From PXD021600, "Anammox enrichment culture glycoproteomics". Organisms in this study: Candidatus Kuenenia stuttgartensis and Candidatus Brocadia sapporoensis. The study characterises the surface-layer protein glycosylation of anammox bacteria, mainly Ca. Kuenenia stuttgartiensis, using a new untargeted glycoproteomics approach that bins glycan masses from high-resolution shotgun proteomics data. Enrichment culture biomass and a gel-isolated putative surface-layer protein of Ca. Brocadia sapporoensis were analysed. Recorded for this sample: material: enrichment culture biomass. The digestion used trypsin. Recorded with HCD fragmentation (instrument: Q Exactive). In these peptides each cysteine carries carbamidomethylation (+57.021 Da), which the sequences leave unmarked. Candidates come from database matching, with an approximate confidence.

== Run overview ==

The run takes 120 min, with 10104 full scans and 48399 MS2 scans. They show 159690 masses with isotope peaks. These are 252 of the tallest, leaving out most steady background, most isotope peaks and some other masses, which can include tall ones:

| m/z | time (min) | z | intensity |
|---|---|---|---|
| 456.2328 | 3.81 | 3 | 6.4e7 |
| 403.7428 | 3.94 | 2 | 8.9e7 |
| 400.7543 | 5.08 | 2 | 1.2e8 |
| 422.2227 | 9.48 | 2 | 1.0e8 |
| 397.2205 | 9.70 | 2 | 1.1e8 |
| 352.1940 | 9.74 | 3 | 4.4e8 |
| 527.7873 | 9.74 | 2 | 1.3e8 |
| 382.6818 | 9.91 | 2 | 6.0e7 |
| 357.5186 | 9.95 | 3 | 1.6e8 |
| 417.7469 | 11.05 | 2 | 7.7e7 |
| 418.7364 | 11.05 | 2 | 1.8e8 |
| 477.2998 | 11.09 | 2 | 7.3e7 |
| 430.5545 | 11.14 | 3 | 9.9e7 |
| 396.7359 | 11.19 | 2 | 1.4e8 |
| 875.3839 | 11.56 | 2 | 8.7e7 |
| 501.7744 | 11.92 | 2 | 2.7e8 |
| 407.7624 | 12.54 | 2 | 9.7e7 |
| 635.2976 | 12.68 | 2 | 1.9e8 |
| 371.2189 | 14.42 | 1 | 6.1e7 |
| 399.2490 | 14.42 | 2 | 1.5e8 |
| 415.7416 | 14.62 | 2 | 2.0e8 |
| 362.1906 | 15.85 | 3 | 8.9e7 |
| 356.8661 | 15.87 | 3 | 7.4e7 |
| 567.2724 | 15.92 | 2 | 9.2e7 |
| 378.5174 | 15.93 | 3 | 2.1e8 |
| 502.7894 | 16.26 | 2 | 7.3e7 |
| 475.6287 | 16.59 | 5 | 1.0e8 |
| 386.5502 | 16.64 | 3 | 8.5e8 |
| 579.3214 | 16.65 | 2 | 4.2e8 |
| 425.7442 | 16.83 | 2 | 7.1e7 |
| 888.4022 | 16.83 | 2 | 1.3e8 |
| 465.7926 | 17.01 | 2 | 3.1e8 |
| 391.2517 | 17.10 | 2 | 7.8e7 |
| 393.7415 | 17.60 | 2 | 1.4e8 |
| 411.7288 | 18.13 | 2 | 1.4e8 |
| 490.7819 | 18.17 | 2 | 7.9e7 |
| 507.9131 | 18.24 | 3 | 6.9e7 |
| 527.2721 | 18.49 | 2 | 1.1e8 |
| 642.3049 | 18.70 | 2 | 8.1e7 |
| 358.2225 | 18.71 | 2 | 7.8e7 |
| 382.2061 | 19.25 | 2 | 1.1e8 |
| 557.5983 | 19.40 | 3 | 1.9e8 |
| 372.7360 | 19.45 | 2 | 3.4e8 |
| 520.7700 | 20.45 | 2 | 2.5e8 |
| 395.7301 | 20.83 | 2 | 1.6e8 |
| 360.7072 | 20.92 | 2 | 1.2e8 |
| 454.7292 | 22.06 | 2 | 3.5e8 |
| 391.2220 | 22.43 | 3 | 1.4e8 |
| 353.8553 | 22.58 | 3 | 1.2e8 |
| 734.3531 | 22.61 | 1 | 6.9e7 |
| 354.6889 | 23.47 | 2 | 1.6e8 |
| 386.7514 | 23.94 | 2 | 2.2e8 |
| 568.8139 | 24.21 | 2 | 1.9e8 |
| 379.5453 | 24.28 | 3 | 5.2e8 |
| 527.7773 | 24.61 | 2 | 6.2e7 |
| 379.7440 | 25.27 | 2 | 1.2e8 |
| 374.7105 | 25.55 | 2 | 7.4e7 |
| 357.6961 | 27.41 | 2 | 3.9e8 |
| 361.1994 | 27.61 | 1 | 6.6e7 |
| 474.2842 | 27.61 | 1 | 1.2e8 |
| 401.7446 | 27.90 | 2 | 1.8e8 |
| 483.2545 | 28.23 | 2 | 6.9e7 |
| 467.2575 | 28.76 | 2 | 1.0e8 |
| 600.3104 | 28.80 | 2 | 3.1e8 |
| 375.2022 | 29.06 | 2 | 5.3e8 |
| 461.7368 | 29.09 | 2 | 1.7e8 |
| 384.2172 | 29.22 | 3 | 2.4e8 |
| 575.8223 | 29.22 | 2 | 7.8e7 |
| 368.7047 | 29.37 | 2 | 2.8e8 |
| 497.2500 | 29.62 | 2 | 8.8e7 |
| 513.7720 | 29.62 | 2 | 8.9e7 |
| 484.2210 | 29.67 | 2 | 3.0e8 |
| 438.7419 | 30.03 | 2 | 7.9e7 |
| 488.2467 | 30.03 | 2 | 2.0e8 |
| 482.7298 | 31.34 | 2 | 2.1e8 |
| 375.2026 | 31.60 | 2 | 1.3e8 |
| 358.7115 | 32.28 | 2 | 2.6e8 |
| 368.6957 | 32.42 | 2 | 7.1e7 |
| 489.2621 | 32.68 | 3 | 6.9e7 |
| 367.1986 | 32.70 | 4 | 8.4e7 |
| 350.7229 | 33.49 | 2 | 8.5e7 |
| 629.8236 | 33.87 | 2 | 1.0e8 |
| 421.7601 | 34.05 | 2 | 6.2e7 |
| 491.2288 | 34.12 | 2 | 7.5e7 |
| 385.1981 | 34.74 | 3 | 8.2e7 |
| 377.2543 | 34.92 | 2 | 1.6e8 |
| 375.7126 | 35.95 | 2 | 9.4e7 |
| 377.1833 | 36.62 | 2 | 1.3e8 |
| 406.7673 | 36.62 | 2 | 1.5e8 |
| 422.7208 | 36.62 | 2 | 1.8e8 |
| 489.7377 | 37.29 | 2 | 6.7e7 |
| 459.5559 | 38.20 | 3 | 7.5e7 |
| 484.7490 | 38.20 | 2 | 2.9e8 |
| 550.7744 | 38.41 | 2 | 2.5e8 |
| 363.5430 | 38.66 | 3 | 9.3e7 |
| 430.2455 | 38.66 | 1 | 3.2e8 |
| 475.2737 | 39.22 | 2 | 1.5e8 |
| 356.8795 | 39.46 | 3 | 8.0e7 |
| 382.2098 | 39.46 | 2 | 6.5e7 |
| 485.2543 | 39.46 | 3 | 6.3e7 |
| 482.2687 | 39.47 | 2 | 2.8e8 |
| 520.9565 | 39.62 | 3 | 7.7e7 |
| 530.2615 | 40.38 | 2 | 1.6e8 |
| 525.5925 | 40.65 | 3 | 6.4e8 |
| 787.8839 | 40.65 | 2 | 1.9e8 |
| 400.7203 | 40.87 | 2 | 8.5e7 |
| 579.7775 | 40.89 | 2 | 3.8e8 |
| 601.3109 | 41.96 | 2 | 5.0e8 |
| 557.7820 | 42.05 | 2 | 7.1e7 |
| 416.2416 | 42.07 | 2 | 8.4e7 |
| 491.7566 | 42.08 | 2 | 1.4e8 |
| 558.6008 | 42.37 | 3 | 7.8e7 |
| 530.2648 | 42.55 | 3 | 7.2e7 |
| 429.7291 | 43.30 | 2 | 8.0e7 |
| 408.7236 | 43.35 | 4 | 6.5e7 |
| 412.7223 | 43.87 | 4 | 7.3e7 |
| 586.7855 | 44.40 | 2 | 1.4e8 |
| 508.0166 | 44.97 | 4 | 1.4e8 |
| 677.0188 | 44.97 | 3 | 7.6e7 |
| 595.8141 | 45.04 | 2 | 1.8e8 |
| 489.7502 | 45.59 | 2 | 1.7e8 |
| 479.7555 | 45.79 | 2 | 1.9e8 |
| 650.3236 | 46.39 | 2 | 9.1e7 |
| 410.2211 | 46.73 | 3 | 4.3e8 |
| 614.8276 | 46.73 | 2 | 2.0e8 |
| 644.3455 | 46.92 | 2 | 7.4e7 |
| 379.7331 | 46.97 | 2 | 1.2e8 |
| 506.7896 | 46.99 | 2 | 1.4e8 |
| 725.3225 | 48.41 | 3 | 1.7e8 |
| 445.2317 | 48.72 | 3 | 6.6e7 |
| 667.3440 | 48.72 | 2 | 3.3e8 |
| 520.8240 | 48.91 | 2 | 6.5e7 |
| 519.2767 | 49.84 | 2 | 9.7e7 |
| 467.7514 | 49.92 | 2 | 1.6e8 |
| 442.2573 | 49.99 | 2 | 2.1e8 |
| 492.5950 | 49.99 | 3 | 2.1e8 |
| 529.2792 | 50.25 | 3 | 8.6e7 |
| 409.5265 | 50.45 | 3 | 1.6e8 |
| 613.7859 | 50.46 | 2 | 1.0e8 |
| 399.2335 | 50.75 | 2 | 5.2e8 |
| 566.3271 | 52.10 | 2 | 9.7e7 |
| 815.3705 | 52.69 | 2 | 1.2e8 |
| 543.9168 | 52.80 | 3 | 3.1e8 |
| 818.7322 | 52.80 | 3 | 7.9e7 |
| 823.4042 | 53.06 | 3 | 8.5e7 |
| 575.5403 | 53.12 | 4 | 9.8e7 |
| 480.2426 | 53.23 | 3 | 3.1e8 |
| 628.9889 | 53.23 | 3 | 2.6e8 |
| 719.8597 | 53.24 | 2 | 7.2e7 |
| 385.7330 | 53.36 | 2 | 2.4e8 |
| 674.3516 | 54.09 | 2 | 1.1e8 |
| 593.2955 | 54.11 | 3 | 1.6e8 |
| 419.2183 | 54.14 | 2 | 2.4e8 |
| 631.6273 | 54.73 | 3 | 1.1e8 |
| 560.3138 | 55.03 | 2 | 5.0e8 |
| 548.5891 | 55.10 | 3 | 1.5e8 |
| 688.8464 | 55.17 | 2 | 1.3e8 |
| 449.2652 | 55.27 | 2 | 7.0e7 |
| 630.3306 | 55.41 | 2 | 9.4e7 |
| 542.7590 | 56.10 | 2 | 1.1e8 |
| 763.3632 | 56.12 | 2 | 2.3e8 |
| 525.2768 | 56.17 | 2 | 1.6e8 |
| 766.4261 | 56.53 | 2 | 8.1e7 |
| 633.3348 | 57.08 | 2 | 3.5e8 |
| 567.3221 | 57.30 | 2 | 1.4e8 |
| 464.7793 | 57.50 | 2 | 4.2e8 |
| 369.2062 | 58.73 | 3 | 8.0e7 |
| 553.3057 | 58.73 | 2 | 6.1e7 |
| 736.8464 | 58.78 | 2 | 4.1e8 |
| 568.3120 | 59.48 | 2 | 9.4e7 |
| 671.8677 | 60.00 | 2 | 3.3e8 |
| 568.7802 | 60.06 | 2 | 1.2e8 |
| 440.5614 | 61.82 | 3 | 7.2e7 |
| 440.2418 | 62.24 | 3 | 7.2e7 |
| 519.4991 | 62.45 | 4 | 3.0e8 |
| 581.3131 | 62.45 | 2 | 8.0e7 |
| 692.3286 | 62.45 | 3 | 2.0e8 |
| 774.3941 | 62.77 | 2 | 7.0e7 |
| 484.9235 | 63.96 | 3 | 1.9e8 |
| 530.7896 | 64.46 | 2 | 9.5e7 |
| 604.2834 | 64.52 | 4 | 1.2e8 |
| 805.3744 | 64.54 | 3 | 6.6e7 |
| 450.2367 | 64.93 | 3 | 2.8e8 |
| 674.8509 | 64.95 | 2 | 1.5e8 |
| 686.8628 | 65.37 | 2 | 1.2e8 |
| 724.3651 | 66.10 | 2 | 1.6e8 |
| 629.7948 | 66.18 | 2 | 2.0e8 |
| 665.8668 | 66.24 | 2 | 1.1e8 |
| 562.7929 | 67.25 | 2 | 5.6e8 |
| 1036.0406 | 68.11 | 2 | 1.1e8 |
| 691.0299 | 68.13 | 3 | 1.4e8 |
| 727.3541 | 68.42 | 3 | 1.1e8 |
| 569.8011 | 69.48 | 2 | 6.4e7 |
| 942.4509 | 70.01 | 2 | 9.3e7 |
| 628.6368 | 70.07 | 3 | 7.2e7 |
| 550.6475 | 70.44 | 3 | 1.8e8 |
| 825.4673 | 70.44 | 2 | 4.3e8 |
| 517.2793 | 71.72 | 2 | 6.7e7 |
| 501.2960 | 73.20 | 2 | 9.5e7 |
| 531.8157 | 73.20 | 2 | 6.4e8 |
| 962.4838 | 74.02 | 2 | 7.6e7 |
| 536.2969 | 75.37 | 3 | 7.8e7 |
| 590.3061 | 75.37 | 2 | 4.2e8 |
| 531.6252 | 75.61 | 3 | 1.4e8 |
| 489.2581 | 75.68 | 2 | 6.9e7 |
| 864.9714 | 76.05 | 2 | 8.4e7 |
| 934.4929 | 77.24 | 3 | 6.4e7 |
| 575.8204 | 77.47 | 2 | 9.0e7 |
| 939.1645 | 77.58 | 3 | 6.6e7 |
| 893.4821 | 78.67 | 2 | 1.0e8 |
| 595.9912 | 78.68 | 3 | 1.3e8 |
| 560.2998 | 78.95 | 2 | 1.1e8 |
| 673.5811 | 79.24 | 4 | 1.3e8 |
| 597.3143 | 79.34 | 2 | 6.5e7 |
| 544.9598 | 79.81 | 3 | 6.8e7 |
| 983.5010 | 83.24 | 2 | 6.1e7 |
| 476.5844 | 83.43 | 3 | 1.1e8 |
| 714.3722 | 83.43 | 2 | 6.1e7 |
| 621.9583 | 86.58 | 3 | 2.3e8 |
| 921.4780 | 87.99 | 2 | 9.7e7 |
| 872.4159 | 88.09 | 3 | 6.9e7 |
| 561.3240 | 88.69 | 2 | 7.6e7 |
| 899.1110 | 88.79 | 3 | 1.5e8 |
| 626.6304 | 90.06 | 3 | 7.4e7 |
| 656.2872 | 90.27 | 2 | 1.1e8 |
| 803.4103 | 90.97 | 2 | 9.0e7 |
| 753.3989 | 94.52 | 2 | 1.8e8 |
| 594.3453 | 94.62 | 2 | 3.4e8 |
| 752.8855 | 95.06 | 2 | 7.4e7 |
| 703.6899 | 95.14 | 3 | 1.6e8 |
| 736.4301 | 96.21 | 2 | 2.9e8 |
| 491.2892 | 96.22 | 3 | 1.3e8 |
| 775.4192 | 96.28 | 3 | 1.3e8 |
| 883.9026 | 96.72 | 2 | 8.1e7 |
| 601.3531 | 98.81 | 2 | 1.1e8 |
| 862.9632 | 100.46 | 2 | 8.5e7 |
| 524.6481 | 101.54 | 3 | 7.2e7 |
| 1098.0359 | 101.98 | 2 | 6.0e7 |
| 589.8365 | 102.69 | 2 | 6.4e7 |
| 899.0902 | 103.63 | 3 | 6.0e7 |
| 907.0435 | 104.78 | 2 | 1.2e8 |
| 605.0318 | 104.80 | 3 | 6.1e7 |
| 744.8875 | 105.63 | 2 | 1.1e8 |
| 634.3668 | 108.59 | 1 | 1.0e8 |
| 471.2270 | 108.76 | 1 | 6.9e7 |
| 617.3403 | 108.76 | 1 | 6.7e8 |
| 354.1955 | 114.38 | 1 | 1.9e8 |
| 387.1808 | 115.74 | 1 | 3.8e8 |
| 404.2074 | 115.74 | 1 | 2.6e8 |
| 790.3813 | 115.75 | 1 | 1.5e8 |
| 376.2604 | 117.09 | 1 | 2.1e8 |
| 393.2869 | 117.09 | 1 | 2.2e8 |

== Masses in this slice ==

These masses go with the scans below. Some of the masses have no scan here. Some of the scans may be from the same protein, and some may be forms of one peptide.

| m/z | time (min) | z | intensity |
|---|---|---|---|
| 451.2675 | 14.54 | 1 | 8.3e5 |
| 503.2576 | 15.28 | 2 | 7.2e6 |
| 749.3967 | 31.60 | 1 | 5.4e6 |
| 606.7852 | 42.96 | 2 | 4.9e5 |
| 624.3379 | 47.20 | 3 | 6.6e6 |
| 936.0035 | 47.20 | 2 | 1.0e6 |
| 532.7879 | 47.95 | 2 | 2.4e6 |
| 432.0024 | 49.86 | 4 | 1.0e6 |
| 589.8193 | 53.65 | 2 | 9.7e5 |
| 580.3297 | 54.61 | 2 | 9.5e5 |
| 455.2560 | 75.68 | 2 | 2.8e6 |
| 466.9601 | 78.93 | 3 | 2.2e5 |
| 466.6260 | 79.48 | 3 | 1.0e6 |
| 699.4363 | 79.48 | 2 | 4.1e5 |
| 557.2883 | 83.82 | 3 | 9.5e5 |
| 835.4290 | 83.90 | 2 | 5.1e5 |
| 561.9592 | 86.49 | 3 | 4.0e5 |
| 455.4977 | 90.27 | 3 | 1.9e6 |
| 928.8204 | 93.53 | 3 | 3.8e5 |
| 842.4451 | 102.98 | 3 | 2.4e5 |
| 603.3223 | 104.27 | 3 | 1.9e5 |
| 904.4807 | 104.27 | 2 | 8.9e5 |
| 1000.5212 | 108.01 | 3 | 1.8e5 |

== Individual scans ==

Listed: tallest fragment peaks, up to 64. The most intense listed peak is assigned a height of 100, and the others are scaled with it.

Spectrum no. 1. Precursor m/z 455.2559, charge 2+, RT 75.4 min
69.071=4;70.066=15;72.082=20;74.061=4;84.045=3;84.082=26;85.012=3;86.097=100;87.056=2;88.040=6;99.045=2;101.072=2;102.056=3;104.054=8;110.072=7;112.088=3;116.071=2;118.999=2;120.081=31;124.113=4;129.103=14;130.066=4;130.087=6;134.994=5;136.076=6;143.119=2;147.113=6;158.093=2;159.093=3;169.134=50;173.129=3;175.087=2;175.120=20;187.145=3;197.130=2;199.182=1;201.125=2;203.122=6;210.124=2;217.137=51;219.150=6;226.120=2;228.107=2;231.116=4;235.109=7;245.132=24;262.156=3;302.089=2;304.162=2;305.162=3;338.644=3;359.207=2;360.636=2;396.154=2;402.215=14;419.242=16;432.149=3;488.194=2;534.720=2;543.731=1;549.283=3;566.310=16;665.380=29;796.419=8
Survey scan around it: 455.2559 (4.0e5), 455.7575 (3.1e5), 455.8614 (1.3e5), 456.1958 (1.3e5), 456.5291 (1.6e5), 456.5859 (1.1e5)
Peaks accounted for: 70.066 = imm P; 72.082 = imm V; 86.097 = imm L/I; 104.054 = imm M; 112.088 = imm R-NH3; 120.081 = imm F; 158.093 = y1-NH3; 175.120 = y1; 203.122 = int MV-CO; 217.137 = a2; 231.116 = int MV; 245.132 = b2; 305.162 = y2-NH3; 402.215 = y3-NH3; 419.242 = y3; 549.283 = y4-NH3; 566.310 = y4; 665.380 = y5; 796.419 = y6
ID: IMVFPFR
Estimated confidence: confident
Also possible: -
Source protein: Lipoprotein (KsCSTR_17730, Q1Q278, Kuenenia stuttgartiensis)

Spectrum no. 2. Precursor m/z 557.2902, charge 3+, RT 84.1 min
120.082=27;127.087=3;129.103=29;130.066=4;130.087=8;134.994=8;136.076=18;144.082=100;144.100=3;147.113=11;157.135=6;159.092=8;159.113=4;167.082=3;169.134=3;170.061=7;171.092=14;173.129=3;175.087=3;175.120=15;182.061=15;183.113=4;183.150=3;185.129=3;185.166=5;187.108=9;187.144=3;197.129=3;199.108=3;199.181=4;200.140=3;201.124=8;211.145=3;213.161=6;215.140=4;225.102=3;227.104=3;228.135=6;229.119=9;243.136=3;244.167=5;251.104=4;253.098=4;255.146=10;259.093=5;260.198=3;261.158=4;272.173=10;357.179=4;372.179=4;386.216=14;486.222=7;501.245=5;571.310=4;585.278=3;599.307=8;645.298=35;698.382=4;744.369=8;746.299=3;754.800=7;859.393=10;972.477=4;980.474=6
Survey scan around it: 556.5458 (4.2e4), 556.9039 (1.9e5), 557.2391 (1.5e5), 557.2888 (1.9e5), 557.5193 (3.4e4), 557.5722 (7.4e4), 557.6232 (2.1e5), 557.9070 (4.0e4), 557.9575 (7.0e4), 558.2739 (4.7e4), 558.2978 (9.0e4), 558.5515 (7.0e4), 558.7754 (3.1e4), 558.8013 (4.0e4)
Peaks accounted for: 175.120 = y1; 200.140 = a3; 228.135 = b3; 255.146 = y2-NH3; 272.173 = y2; 357.179 = b4; 372.179 = int EEI; 386.216 = y3; 486.222 = b5; 501.245 = y4; 571.310 = a6; 599.307 = b6; 645.298 = y6; 698.382 = b7; 744.369 = y7; 859.393 = y8; 972.477 = y9
ID: AGVEEIVLDVSGDNPR
Estimated confidence: probable
Also possible: -
Source protein: Corrinoid/iron-sulfur protein large subunit (acsC_1, A0A2C9CDH8, Kuenenia stuttgartiensis)

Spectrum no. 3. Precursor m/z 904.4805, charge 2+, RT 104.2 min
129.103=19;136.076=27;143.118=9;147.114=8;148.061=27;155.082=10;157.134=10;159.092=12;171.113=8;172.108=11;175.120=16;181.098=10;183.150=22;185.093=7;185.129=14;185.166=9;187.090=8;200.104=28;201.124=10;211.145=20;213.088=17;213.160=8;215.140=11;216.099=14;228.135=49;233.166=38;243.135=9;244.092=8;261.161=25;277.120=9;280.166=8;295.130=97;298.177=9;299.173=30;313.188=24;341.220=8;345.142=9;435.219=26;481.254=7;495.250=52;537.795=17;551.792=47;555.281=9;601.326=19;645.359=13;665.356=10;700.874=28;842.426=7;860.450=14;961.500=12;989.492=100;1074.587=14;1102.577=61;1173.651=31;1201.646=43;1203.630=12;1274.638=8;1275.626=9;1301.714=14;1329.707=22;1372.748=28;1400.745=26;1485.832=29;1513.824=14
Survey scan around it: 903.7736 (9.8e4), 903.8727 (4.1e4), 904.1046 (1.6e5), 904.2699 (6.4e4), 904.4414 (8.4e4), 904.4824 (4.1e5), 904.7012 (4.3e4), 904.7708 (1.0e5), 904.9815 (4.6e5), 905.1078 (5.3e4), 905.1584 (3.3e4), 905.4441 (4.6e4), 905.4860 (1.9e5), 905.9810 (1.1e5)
Peaks accounted for: 148.061 = y1; 157.134 = int AL-CO; 172.108 = int QA-CO; 183.150 = int PL-CO; 185.129 = int AL; 185.166 = int IV-CO; 200.104 = int QA; 201.124 = int LS; 211.145 = int PL; 213.160 = int IV; 215.140 = int EI-CO; 216.099 = int SQ; 228.135 = int VQ; 233.166 = int LF-CO; 243.135 = int EI; 261.161 = int LF; 277.120 = y2-H2O; 280.166 = int PLS-H2O; 295.130 = y2; 298.177 = int PLS; 299.173 = int VQA; 313.188 = int QAL; 341.220 = int IVQ; 345.142 = int SQE; 435.219 = b3; 495.250 = b8(2+); 551.792 = b9(2+); 555.281 = int PLSQE; 601.326 = b10(2+); 645.359 = b5; 665.356 = b11(2+); 700.874 = b12(2+); 860.450 = b7; 961.500 = a8; 989.492 = b8; 1074.587 = a9; 1102.577 = b9; 1173.651 = a10; 1201.646 = b10; 1301.714 = a11; 1329.707 = b11; 1372.748 = a12; 1400.745 = b12; 1485.832 = a13; 1513.824 = b13
ID: FMRPLSQEIVQALFE
Estimated confidence: confident
Also possible: -
Source protein: Lipoprotein (KsCSTR_17730, Q1Q278, Kuenenia stuttgartiensis)

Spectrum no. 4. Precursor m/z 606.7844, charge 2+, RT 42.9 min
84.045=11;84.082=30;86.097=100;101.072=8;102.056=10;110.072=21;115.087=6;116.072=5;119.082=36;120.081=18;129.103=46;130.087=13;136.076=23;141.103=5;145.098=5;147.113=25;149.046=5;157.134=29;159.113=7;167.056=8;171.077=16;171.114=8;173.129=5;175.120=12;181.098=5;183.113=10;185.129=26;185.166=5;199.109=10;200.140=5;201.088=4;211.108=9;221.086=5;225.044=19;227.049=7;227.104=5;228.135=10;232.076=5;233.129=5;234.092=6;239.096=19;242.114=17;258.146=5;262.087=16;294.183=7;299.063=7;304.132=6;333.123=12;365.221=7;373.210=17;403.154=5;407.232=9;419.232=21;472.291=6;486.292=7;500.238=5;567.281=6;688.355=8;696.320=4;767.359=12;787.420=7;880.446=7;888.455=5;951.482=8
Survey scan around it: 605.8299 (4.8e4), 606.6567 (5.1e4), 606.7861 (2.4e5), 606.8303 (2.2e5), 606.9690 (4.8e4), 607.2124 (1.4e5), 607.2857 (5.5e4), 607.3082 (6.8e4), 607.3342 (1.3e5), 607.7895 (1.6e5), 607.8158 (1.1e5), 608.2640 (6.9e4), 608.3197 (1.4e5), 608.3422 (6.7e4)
Peaks accounted for: 84.045 = imm E-H2O; 84.082 = imm K-NH3; 86.097 = imm L/I; 102.056 = imm E; 120.081 = imm F; 129.103 = y1-H2O; 130.087 = y1-NH3; 147.113 = y1; 234.092 = a2; 262.087 = b2; 294.183 = y2; 333.123 = b3; 365.221 = y3; 567.281 = y5; 696.320 = y6; 767.359 = y7; 880.446 = y8; 951.482 = y9
ID: TCALAESDAFK
Estimated confidence: confident
Also possible: -
Source protein: Lipoprotein (KsCSTR_17730, Q1Q278, Kuenenia stuttgartiensis)
Probable co-eluting peptide: LNPTVSDLPEK, charge 2, m/z 606.83; its peaks: 228.135 = b2; 373.210 = y3; 486.292 = y4; 688.355 = y6; 787.420 = y7

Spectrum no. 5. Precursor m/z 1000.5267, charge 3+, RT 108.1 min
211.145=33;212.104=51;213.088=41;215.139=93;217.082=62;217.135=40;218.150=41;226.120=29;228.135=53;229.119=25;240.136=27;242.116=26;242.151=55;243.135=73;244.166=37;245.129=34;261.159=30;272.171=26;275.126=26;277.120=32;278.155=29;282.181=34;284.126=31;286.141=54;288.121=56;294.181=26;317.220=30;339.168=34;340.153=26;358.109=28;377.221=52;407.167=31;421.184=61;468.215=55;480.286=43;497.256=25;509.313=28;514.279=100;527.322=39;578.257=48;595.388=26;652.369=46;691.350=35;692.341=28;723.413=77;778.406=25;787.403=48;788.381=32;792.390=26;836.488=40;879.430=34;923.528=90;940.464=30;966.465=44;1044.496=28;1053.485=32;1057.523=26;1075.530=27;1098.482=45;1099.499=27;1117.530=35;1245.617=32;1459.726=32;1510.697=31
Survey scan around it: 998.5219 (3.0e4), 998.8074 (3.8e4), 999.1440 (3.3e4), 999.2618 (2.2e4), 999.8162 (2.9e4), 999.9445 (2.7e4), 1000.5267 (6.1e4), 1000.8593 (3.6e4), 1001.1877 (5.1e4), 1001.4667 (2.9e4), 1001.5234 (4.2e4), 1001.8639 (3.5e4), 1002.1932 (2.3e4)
Peaks accounted for: 218.150 = y2; 242.151 = b3; 317.220 = y3; 480.286 = y4; 652.369 = y6; 723.413 = y7; 836.488 = y8; 923.528 = y9; 1459.726 = b14
ID: AIGYPAITLVSEEDPFMEISLAATYVAK
Estimated confidence: probable
Also possible: -
Source protein: Corrinoid/iron-sulfur protein large subunit (acsC_1, A0A2C9CDH8, Kuenenia stuttgartiensis)

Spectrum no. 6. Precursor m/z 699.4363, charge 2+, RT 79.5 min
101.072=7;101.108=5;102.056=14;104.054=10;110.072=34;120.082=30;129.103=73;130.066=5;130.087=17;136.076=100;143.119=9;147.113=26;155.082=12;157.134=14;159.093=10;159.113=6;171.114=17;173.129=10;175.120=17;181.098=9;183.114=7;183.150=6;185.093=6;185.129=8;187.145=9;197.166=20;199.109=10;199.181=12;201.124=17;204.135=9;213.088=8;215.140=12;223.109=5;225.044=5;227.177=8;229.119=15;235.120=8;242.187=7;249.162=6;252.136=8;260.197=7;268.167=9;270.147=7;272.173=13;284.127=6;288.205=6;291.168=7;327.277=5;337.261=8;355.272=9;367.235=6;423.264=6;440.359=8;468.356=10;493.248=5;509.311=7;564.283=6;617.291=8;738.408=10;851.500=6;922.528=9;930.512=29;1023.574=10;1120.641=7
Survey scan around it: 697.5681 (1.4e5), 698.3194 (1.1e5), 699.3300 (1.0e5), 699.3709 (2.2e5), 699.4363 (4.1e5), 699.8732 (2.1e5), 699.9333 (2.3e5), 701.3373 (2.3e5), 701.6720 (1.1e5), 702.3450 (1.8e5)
Peaks accounted for: 101.108 = a1; 104.054 = imm M; 129.103 = y1-H2O; 130.087 = y1-NH3; 147.113 = y1; 204.135 = y2; 242.187 = b2; 291.168 = y3; 327.277 = a3; 337.261 = b3-H2O; 355.272 = b3; 440.359 = a4; 468.356 = b4; 493.248 = y5; 564.283 = y6; 930.512 = y10
ID: KLIIPGLVAAMSGK
Estimated confidence: confident
Also possible: -
Source protein: Corrinoid/iron-sulfur protein large subunit (acsC_1, A0A2C9CDH8, Kuenenia stuttgartiensis)
Probable co-eluting peptide: GGYPTALSLDYIK, charge 2, m/z 699.37; its peaks: 260.197 = y2; 423.264 = y3; 738.408 = y6; 922.528 = y8; 1023.574 = y9

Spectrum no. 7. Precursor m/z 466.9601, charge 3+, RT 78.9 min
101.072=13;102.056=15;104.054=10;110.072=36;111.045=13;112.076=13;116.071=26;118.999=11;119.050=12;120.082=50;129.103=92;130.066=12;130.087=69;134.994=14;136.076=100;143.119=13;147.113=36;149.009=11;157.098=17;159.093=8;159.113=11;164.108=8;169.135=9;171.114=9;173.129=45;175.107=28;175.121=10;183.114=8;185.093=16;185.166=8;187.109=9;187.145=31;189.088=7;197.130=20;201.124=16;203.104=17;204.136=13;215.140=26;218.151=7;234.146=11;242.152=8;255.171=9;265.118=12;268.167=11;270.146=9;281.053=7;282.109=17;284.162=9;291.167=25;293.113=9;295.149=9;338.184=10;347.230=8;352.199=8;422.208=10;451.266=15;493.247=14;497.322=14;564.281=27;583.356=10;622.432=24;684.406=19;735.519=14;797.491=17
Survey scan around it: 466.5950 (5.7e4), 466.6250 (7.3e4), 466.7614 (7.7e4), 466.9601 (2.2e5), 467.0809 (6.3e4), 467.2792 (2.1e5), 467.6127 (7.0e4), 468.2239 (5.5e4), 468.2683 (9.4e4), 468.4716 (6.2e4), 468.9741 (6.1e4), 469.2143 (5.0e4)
Peaks accounted for: 104.054 = imm M; 129.103 = y1-H2O; 130.087 = y1-NH3; 147.113 = y1; 169.135 = b3-H2O(2+); 187.109 = y2-NH3; 204.136 = y2; 242.152 = int VAA; 268.167 = int IPG; 291.167 = y3; 422.208 = y4; 493.247 = y5; 564.281 = y6; 622.432 = b6; 735.519 = b7
ID: KLIIPGLVAAMSGK picked at isotope +1
Estimated confidence: confident
Also possible: -
Source protein: Corrinoid/iron-sulfur protein large subunit (acsC_1, A0A2C9CDH8, Kuenenia stuttgartiensis)

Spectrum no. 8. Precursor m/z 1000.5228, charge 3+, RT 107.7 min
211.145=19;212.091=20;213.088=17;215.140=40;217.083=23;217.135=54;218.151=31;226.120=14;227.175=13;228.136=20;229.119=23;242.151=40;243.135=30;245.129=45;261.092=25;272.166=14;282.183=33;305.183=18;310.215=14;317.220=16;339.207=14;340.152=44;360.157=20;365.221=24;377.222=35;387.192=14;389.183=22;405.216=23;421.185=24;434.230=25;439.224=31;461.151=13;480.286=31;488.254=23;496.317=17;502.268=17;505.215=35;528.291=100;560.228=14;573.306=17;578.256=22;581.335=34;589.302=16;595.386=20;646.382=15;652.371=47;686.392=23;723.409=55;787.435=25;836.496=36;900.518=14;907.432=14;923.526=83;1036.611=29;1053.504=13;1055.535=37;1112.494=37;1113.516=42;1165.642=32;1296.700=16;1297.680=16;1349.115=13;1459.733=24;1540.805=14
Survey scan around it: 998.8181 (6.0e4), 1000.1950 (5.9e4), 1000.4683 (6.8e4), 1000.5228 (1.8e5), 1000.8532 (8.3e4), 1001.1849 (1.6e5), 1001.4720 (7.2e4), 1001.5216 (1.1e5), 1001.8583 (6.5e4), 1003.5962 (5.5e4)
Same precursor as scan 5 and at about the same time. The peaks in common include that scan's b14, y2, y3, y4, y6, y7, y8 and y9.
Peaks accounted for: 218.151 = y2; 242.151 = b3; 282.183 = int PAI; 317.220 = y3; 360.157 = int DPF; 377.222 = a4; 389.183 = int GYPA; 405.216 = b4; 461.151 = int SEED; 480.286 = y4; 496.317 = int PAITL; 502.268 = b5; 505.215 = int PFME; 573.306 = b6; 581.335 = y5; 595.386 = int PAITLV; 652.371 = y6; 686.392 = b7; 723.409 = y7; 787.435 = b8; 836.496 = y8; 900.518 = b9; 923.526 = y9; 1036.611 = y10; 1165.642 = y11; 1296.700 = y12; 1459.733 = b14; 1540.805 = y14
ID: AIGYPAITLVSEEDPFMEISLAATYVAK
Estimated confidence: confident
Also possible: -
Source protein: Corrinoid/iron-sulfur protein large subunit (acsC_1, A0A2C9CDH8, Kuenenia stuttgartiensis)

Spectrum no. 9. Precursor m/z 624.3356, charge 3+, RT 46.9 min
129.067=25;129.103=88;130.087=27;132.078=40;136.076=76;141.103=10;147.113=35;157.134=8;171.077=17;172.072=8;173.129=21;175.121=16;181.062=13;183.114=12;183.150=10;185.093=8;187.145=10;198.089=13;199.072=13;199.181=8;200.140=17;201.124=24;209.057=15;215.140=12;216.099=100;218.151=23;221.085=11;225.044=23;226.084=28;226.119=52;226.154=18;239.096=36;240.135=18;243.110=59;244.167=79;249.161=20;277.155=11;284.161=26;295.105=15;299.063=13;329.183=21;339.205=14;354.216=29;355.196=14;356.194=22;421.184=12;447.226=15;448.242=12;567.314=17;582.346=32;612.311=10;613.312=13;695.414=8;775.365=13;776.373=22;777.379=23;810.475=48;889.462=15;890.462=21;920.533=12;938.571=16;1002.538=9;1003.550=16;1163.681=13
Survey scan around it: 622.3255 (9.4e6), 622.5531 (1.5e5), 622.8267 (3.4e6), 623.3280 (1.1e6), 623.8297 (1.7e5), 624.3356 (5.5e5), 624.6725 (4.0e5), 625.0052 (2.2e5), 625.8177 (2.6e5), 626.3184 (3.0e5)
Peaks accounted for: 129.103 = y1-H2O; 130.087 = y1-NH3; 136.076 = imm Y; 147.113 = y1; 198.089 = b2-H2O; 199.072 = b2-NH3; 216.099 = b2; 226.154 = y2-H2O; 244.167 = y2; 329.183 = b3; 339.205 = int PIQ; 354.216 = int PQK; 355.196 = y3-H2O; 567.314 = int PIQVE; 582.346 = y10(2+); 695.414 = y6-H2O; 810.475 = y7; 938.571 = y8; 1163.681 = y10
ID: TNLYTDPQKPIQVEPK
Estimated confidence: probable
Also possible: -
Source protein: Corrinoid/iron-sulfur protein large subunit (acsC_1, A0A2C9CDH8, Kuenenia stuttgartiensis)

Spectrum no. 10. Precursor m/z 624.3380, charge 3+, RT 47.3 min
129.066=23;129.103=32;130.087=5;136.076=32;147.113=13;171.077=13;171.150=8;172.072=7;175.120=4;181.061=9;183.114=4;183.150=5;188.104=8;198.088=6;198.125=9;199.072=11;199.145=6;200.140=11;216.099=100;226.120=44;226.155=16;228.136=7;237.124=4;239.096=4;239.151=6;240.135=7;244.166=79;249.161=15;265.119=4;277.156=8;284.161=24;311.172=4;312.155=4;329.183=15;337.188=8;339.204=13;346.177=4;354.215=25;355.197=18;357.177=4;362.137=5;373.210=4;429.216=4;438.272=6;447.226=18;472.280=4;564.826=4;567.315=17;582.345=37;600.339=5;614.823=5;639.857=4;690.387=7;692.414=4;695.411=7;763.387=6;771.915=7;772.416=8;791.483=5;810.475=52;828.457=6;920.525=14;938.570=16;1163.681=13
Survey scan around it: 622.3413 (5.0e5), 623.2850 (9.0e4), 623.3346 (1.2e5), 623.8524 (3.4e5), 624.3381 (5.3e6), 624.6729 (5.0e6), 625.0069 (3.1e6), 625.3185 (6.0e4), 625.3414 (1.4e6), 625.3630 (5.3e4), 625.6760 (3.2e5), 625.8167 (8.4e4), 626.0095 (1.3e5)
Same precursor as scan 9 and at about the same time. Recurring here: that scan's b2, b3, y1, y2, y7, y8, y10 and y10(2+).
Peaks accounted for: 129.103 = y1-H2O; 130.087 = y1-NH3; 136.076 = imm Y; 147.113 = y1; 188.104 = a2; 198.088 = b2-H2O; 198.125 = int PQ-CO; 199.072 = b2-NH3; 200.140 = int NL-CO; 216.099 = b2; 226.120 = int PQ; 226.155 = y2-H2O; 228.136 = int NL; 237.124 = int YT-CO; 244.166 = y2; 249.161 = int LY-CO; 265.119 = int YT; 277.156 = int LY; 311.172 = b3-H2O; 312.155 = b3-NH3; 329.183 = b3; 339.204 = int PIQ; 354.215 = int PQK; 355.197 = y3-H2O; 357.177 = int QVE; 373.210 = y3; 438.272 = int PIQV; 472.280 = y4; 567.315 = int PIQVE; 582.345 = y10(2+); 600.339 = y5; 639.857 = y11(2+); 690.387 = y12(2+); 692.414 = int PQKPIQ; 695.411 = y6-H2O; 771.915 = y13(2+); 772.416 = y13(2+) M+1; 810.475 = y7; 828.457 = y14(2+); 938.570 = y8; 1163.681 = y10
ID: TNLYTDPQKPIQVEPK
Estimated confidence: confident
Also possible: -
Source protein: Corrinoid/iron-sulfur protein large subunit (acsC_1, A0A2C9CDH8, Kuenenia stuttgartiensis)

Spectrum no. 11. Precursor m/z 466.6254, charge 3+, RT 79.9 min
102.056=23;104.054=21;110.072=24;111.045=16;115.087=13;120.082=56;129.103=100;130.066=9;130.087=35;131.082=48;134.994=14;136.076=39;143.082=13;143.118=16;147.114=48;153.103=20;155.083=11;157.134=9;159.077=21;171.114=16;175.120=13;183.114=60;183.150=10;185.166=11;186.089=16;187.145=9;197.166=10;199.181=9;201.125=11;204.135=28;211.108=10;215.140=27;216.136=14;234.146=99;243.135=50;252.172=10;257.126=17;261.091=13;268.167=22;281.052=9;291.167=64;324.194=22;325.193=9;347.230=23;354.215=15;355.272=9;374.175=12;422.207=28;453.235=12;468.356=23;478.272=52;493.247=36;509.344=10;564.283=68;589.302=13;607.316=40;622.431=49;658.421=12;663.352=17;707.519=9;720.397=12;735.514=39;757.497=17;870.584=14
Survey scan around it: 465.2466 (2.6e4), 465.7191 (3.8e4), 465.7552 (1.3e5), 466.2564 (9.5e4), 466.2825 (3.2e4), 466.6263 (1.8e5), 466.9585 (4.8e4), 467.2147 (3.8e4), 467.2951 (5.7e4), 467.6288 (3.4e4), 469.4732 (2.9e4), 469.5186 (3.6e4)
Same neutral mass as scan 6, in a different charge state and at about the same time. Shared peaks include scan 6's b3, b4, y1, y2, y3, y5 and y6.
Peaks accounted for: 104.054 = imm M; 129.103 = y1-H2O; 130.087 = y1-NH3; 147.114 = y1; 204.135 = y2; 268.167 = int IPG; 291.167 = y3; 355.272 = b3; 422.207 = y4; 468.356 = b4; 493.247 = y5; 564.283 = y6; 622.431 = b6; 663.352 = y7; 707.519 = a7; 735.514 = b7
ID: KLIIPGLVAAMSGK
Estimated confidence: confident
Also possible: -
Source protein: Corrinoid/iron-sulfur protein large subunit (acsC_1, A0A2C9CDH8, Kuenenia stuttgartiensis)

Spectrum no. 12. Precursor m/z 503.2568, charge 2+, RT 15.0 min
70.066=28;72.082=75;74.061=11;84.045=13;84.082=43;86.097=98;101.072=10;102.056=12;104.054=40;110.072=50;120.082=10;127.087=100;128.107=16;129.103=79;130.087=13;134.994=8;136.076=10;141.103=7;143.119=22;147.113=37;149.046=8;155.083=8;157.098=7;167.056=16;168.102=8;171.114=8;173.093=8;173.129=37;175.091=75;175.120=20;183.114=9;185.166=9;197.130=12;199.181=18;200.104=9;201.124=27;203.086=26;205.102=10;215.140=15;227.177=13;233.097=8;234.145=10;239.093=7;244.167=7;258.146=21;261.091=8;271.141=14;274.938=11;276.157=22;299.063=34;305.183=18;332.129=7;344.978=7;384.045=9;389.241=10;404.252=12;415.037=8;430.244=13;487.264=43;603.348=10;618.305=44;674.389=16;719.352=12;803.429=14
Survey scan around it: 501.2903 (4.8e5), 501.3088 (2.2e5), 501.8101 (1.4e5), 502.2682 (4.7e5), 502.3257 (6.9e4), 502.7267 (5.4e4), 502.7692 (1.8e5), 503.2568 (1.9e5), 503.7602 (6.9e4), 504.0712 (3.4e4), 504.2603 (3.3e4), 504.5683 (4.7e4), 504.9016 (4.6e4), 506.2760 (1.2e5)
Peaks accounted for: 72.082 = imm V; 84.045 = imm E-H2O; 84.082 = imm K-NH3; 101.072 = imm Q; 102.056 = imm E; 104.054 = imm M; 129.103 = y1-H2O; 130.087 = y1-NH3; 147.113 = y1; 175.091 = a2; 203.086 = b2; 234.145 = y2; 258.146 = y5-NH3(2+); 271.141 = int AAQ; 305.183 = y3; 332.129 = b3; 404.252 = y4; 603.348 = y6; 674.389 = y7; 803.429 = y8
ID: AMEAAQVASK
Estimated confidence: confident
Also possible: -
Source protein: Corrinoid/iron-sulfur protein large subunit (acsC_1, A0A2C9CDH8, Kuenenia stuttgartiensis)

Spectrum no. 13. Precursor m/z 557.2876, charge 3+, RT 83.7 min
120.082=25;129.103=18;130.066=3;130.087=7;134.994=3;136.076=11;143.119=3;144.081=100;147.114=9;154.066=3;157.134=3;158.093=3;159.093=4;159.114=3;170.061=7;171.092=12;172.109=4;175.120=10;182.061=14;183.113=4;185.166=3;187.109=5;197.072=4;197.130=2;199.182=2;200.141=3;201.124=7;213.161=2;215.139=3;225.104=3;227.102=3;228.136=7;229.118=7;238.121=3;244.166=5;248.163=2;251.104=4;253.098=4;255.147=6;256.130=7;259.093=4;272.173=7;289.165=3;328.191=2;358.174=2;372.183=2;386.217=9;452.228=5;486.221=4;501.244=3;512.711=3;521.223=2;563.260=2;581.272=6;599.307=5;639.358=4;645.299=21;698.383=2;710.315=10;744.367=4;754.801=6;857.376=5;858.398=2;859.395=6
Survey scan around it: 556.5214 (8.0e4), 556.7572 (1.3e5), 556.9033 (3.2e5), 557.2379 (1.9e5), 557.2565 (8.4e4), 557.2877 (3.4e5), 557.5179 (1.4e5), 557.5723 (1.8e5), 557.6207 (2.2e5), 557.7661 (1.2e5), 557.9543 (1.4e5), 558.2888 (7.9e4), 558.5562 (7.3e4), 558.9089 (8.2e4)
The same precursor as scan 2 and at about the same time. The peaks in common include that scan's b6, y1, y2, y3, y4, y6, y7 and y8.
Peaks accounted for: 158.093 = y1-NH3; 175.120 = y1; 200.141 = a3; 228.136 = b3; 255.147 = y2-NH3; 272.173 = y2; 386.217 = y3; 486.221 = b5; 501.244 = y4; 599.307 = b6; 645.299 = y6; 744.367 = y7; 859.395 = y8
ID: AGVEEIVLDVSGDNPR
Estimated confidence: confident
Also possible: -
Source protein: Corrinoid/iron-sulfur protein large subunit (acsC_1, A0A2C9CDH8, Kuenenia stuttgartiensis)

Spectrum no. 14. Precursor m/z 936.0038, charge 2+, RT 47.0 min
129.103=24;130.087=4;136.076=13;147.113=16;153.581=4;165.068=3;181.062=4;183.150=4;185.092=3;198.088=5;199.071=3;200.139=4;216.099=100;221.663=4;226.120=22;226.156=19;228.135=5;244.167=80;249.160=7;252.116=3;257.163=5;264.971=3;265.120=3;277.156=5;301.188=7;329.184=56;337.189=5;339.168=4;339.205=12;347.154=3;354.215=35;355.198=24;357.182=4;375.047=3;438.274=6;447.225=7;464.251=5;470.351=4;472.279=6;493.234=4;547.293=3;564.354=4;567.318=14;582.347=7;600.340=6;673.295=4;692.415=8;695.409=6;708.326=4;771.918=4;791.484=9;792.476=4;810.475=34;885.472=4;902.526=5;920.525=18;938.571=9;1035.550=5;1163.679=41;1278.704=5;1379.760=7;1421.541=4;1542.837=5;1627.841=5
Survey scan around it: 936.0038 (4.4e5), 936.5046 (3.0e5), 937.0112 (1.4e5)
The same neutral mass as scan 10, at another charge and at about the same time. Recurring here: that scan's y2, y4, y5, y7, y8, y10, y10(2+) and y13(2+).
Peaks accounted for: 129.103 = y1-H2O; 130.087 = y1-NH3; 136.076 = imm Y; 147.113 = y1; 198.088 = b2-H2O; 199.071 = b2-NH3; 200.139 = int NL-CO; 216.099 = b2; 226.120 = int PQ; 226.156 = y2-H2O; 228.135 = int NL; 244.167 = y2; 249.160 = int LY-CO; 257.163 = int QK; 265.120 = int YT; 277.156 = int LY; 301.188 = a3; 329.184 = b3; 339.205 = int PIQ; 354.215 = int PQK; 355.198 = y3-H2O; 438.274 = int PIQV; 472.279 = y4; 493.234 = int LYTD; 564.354 = int PQKPI; 567.318 = int PIQVE; 582.347 = y10(2+); 600.340 = y5; 692.415 = int PQKPIQ; 695.409 = y6-H2O; 708.326 = b6; 771.918 = y13(2+); 810.475 = y7; 885.472 = y15(2+); 938.571 = y8; 1163.679 = y10; 1278.704 = y11; 1379.760 = y12; 1542.837 = y13; 1627.841 = b14
ID: TNLYTDPQKPIQVEPK
Estimated confidence: confident
Also possible: -
Source protein: Corrinoid/iron-sulfur protein large subunit (acsC_1, A0A2C9CDH8, Kuenenia stuttgartiensis)

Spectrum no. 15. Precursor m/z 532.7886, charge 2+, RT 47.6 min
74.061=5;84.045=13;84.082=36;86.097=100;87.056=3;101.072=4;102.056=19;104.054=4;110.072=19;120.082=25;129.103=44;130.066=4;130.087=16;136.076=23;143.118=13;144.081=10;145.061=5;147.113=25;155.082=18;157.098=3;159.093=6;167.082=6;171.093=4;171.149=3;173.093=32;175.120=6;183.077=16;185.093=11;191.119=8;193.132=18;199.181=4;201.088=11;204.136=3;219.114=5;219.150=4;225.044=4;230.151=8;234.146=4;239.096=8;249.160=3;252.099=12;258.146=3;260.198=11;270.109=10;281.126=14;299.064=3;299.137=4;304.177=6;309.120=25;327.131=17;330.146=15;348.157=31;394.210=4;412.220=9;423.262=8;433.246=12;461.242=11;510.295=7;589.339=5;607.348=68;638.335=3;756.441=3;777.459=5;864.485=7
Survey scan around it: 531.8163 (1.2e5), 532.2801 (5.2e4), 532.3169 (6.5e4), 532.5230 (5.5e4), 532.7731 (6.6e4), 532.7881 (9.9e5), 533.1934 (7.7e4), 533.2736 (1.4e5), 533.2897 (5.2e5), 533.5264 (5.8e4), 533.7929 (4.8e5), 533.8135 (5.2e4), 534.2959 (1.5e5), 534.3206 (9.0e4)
Peaks accounted for: 84.045 = imm E-H2O; 84.082 = imm K-NH3; 86.097 = imm L/I; 102.056 = a1; 129.103 = y1-H2O; 130.087 = y1-NH3; 136.076 = imm Y; 145.061 = int SG; 147.113 = y1; 157.098 = int PS-CO; 167.082 = int PS-H2O; 173.093 = a2; 183.077 = b2-H2O; 185.093 = int PS; 201.088 = b2; 258.146 = int SGI; 260.198 = y2; 270.109 = b3-H2O; 304.177 = y5(2+); 327.131 = b4-H2O; 330.146 = int PSY-H2O; 348.157 = int PSY; 423.262 = y3; 461.242 = int IPSY; 510.295 = y4; 589.339 = y5-H2O; 607.348 = y5; 777.459 = y7; 864.485 = y8
ID: EASGIPSYLK
Estimated confidence: likely
Also possible: EASGLPSYLK, unlikely
The sequence fits with Ile and with Leu.
Source protein: Corrinoid/iron-sulfur protein large subunit (acsC_1, A0A2C9CDH8, Kuenenia stuttgartiensis)

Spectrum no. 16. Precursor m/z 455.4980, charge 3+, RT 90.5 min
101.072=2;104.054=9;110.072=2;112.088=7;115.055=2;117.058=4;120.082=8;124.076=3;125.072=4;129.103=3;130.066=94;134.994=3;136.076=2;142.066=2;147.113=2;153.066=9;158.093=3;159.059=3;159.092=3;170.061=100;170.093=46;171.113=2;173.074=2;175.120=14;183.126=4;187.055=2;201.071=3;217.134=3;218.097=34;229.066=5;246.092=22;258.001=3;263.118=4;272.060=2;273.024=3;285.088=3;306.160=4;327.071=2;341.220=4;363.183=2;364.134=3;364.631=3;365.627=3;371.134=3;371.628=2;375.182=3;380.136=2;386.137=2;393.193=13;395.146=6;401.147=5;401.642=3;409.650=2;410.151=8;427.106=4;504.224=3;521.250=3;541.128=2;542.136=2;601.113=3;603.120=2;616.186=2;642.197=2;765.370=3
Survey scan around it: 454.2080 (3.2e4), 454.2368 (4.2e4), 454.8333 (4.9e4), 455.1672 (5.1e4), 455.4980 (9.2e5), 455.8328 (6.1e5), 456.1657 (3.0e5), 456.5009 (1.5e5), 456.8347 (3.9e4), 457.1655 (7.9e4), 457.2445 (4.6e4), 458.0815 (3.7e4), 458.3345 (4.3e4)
Peaks accounted for: no assignments
ID: no peptide assigned

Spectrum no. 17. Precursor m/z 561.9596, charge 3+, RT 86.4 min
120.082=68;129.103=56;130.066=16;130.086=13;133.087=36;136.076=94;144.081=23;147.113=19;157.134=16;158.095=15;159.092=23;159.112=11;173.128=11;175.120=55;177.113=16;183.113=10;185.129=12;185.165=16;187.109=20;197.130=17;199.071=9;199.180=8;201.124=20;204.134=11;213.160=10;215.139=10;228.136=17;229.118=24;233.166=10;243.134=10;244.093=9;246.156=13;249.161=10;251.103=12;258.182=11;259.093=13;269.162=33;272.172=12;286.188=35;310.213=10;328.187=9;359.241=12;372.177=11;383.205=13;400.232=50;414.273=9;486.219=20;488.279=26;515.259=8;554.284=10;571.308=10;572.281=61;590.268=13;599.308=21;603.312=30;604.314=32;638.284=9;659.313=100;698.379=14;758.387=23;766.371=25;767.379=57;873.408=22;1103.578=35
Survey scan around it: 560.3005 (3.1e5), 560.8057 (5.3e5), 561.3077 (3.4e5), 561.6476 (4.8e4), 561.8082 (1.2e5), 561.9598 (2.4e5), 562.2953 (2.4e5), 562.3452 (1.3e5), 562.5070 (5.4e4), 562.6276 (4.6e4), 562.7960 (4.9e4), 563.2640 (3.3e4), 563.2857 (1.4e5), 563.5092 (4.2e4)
Against scan 2, this peptide measures about 14.01 Da heavier. Recurring here: that scan's b3, b5, b6 and b7. Shifted by that mass: that scan's y2 to 286.188, y3 to 400.232, y4 to 515.259, y6 to 659.313, y7 to 758.387.
Peaks accounted for: 228.136 = b3; 269.162 = y2-NH3; 286.188 = y2; 328.187 = int VLD; 372.177 = int EEI; 383.205 = y3-NH3; 400.232 = y3; 486.219 = b5; 515.259 = y4; 571.308 = a6; 572.281 = y5; 599.308 = b6; 659.313 = y6; 698.379 = b7; 758.387 = y7; 873.408 = y8
ID: AGVEEIVLDVSGDNPR(+14.02)
Estimated confidence: likely
Also possible: -
Source protein: Corrinoid/iron-sulfur protein large subunit (acsC_1, A0A2C9CDH8, Kuenenia stuttgartiensis), if the peptide is right

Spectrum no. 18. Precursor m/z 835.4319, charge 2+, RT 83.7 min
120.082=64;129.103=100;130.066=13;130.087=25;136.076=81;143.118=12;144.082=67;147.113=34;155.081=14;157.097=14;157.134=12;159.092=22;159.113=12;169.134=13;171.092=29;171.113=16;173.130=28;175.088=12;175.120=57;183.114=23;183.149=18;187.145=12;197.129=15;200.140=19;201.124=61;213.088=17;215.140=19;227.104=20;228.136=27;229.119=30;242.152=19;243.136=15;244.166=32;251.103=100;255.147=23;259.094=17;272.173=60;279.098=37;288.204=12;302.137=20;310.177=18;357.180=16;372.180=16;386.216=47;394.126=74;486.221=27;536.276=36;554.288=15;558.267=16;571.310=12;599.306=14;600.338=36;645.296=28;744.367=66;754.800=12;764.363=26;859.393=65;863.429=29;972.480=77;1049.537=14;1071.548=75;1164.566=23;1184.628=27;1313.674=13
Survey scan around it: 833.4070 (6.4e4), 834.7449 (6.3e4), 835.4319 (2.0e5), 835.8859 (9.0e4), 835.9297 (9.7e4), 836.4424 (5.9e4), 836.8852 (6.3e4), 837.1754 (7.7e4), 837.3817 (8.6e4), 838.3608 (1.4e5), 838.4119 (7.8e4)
The same neutral mass as scan 2, at another charge and at about the same time. Shared peaks include scan 2's b6, y1, y2, y3, y6, y7, y8 and y9.
Peaks accounted for: 175.120 = y1; 200.140 = a3; 228.136 = b3; 255.147 = y2-NH3; 272.173 = y2; 302.137 = int DVS; 357.180 = b4; 372.180 = int EEI; 386.216 = y3; 486.221 = b5; 536.276 = y10(2+); 558.267 = y5; 571.310 = a6; 599.306 = b6; 645.296 = y6; 744.367 = y7; 859.393 = y8; 972.480 = y9; 1071.548 = y10; 1184.628 = y11; 1313.674 = y12
ID: AGVEEIVLDVSGDNPR
Estimated confidence: probable
Also possible: -
Source protein: Corrinoid/iron-sulfur protein large subunit (acsC_1, A0A2C9CDH8, Kuenenia stuttgartiensis)

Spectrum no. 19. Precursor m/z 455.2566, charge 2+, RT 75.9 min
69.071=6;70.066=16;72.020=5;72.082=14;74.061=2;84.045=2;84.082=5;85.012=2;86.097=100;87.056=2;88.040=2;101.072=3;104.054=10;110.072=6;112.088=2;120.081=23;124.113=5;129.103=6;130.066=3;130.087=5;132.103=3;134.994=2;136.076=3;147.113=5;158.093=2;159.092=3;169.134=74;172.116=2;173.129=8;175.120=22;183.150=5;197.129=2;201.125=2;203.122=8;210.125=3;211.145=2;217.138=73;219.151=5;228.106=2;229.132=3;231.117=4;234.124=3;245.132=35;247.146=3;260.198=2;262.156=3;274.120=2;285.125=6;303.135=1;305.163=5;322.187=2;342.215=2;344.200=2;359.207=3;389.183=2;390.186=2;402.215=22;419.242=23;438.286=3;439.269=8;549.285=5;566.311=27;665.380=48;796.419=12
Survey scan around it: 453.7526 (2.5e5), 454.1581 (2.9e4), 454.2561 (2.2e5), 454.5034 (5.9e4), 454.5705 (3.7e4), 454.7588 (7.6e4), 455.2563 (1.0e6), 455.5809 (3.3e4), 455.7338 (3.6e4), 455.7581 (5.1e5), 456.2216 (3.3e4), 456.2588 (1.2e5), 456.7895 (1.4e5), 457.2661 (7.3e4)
The same precursor as scan 1 and at about the same time. Recurring here: scan 1's b2, y1, y3, y4, y5 and y6.
Peaks accounted for: 70.066 = imm P; 72.082 = imm V; 86.097 = imm L/I; 104.054 = imm M; 112.088 = imm R-NH3; 120.081 = imm F; 158.093 = y1-NH3; 175.120 = y1; 203.122 = int MV-CO; 217.138 = a2; 219.151 = int VF-CO; 231.117 = int MV; 245.132 = b2; 247.146 = int VF; 305.163 = y2-NH3; 322.187 = y2; 344.200 = b3; 402.215 = y3-NH3; 419.242 = y3; 549.285 = y4-NH3; 566.311 = y4; 665.380 = y5; 796.419 = y6
ID: IMVFPFR
Estimated confidence: confident
Also possible: -
Source protein: Lipoprotein (KsCSTR_17730, Q1Q278, Kuenenia stuttgartiensis)

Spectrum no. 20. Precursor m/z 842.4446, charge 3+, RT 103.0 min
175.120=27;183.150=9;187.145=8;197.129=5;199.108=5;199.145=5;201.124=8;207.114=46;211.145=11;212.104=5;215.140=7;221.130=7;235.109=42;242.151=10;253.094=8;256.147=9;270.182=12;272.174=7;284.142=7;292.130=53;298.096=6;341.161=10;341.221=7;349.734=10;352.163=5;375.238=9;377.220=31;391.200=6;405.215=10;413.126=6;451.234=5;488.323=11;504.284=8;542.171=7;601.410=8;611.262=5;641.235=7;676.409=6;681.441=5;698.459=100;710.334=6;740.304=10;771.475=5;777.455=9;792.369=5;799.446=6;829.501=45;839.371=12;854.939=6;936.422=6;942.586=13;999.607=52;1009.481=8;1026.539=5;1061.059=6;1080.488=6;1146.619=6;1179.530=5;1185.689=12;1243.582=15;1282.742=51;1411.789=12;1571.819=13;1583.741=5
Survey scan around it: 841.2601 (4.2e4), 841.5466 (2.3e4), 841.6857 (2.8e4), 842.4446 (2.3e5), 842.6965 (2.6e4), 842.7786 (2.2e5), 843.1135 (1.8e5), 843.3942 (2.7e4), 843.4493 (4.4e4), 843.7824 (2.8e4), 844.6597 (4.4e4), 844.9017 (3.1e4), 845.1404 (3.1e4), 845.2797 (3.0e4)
Peaks accounted for: 175.120 = y1; 183.150 = int PL-CO; 187.145 = int LT-CO; 197.129 = int LT-H2O; 199.145 = int VV; 201.124 = int TV; 207.114 = a2; 211.145 = int PL; 215.140 = int LT; 235.109 = b2; 242.151 = int AGI; 253.094 = int DH; 256.147 = int PW-CO; 270.182 = int GIV; 284.142 = int PW; 292.130 = b3; 298.096 = int HC; 341.161 = int PWG; 341.221 = y6-NH3(2+); 349.734 = y6(2+); 352.163 = int VDH; 375.238 = y3; 377.220 = a4; 405.215 = b4; 413.126 = int DHC; 451.234 = int VVDH; 488.323 = y4; 504.284 = b5; 542.171 = int DHCE; 601.410 = y5; 698.459 = y6; 792.369 = b14(2+); 799.446 = b8-H2O; 829.501 = y7; 854.939 = y14(2+); 942.586 = y8; 999.607 = y9; 1061.059 = y18(2+); 1185.689 = y10; 1243.582 = b11; 1282.742 = y11; 1411.789 = y12; 1571.819 = y13; 1583.741 = b14
ID: YAGIVVVDHCEPWGIMPLLTVR
Estimated confidence: confident
Also possible: -
Source protein: Corrinoid/iron-sulfur protein large subunit (acsC_1, A0A2C9CDH8, Kuenenia stuttgartiensis)

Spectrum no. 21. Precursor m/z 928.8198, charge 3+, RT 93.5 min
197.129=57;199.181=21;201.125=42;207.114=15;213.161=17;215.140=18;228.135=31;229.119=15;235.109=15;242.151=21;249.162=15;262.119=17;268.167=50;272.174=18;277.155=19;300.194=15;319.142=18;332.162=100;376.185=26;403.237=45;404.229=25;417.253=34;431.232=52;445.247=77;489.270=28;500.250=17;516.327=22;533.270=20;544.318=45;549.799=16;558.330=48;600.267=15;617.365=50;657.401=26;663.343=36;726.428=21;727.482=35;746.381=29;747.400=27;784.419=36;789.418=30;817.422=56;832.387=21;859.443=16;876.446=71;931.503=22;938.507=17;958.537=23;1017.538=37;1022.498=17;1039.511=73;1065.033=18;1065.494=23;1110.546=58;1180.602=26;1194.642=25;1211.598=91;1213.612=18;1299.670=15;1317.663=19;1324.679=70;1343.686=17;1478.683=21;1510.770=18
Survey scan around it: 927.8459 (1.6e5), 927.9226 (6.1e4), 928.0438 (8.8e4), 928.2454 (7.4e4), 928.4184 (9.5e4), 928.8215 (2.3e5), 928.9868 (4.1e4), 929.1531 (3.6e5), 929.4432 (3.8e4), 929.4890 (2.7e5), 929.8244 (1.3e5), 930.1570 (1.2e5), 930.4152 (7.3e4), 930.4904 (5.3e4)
Peaks accounted for: 197.129 = b2; 201.125 = int LS; 207.114 = int AY-CO; 213.161 = int VL; 215.140 = int LT; 228.135 = int LN; 235.109 = int AY; 249.162 = int YI-CO; 268.167 = b3; 277.155 = int YI; 300.194 = int LSV; 332.162 = int PAY; 376.185 = y3; 403.237 = a4; 431.232 = b4; 445.247 = int PAYI; 489.270 = y4; 544.318 = b5; 558.330 = int PAYIL; 617.365 = y5; 657.401 = b6; 726.428 = b7-H2O; 789.418 = y7; 876.446 = y8; 958.537 = b9; 1039.511 = y9; 1110.546 = y10; 1211.598 = y11; 1324.679 = y12; 1343.686 = b14-H2O; 1510.770 = y14
ID: VPAYILSVDTGGTSVLTAYSGDKLNDK
Estimated confidence: confident
Also possible: -
Source protein: Corrinoid/iron-sulfur protein large subunit (acsC_1, A0A2C9CDH8, Kuenenia stuttgartiensis)

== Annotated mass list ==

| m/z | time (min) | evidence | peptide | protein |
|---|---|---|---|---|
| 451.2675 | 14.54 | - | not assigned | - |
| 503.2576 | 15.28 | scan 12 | AMEAAQVASK | Corrinoid/iron-sulfur protein large subunit (A0A2C9CDH8) |
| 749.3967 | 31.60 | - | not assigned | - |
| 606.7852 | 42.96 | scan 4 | TCALAESDAFK | Lipoprotein (Q1Q278) |
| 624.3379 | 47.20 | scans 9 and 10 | TNLYTDPQKPIQVEPK | Corrinoid/iron-sulfur protein large subunit (A0A2C9CDH8) |
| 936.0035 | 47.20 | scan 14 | TNLYTDPQKPIQVEPK | Corrinoid/iron-sulfur protein large subunit (A0A2C9CDH8) |
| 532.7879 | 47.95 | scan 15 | EASGIPSYLK (I or L uncertain) | Corrinoid/iron-sulfur protein large subunit (A0A2C9CDH8) |
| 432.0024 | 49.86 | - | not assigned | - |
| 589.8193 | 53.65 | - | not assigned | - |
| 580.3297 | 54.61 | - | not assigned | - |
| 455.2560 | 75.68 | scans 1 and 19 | IMVFPFR | Lipoprotein (Q1Q278) |
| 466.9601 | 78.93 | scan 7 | KLIIPGLVAAMSGK picked at isotope +1 | Corrinoid/iron-sulfur protein large subunit (A0A2C9CDH8) |
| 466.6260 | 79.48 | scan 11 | KLIIPGLVAAMSGK | Corrinoid/iron-sulfur protein large subunit (A0A2C9CDH8) |
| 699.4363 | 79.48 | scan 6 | KLIIPGLVAAMSGK | Corrinoid/iron-sulfur protein large subunit (A0A2C9CDH8) |
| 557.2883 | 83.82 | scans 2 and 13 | AGVEEIVLDVSGDNPR | Corrinoid/iron-sulfur protein large subunit (A0A2C9CDH8) |
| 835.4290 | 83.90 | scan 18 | AGVEEIVLDVSGDNPR | Corrinoid/iron-sulfur protein large subunit (A0A2C9CDH8) |
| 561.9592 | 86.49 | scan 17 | AGVEEIVLDVSGDNPR(+14.02) (uncertain) | Corrinoid/iron-sulfur protein large subunit (A0A2C9CDH8), if the peptide is right |
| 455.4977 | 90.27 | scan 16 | not assigned | - |
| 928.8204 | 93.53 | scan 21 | VPAYILSVDTGGTSVLTAYSGDKLNDK | Corrinoid/iron-sulfur protein large subunit (A0A2C9CDH8) |
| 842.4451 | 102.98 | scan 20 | YAGIVVVDHCEPWGIMPLLTVR | Corrinoid/iron-sulfur protein large subunit (A0A2C9CDH8) |
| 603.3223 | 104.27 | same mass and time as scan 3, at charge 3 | FMRPLSQEIVQALFE | Lipoprotein (Q1Q278) |
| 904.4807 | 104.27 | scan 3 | FMRPLSQEIVQALFE | Lipoprotein (Q1Q278) |
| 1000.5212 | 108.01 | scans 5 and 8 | AIGYPAITLVSEEDPFMEISLAATYVAK | Corrinoid/iron-sulfur protein large subunit (A0A2C9CDH8) |

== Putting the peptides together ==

- Scans 1, 3, 4 and 19: 3 peptides of Lipoprotein (KsCSTR_17730, Q1Q278, Kuenenia stuttgartiensis). These scans cover residues 47-53, 83-93 and 174-188 of its 188 residues.
- Scans 2, 5, 6, 7, 8, 9, 10, 11, 12, 13, 14, 15, 18, 20 and 21: 8 peptides of Corrinoid/iron-sulfur protein large subunit (acsC_1, A0A2C9CDH8, Kuenenia stuttgartiensis). These scans cover residues 224-239, 259-324, 359-385, 390-399, 404-417 and 432-441 of its 446 residues. Scan 17 may belong here too.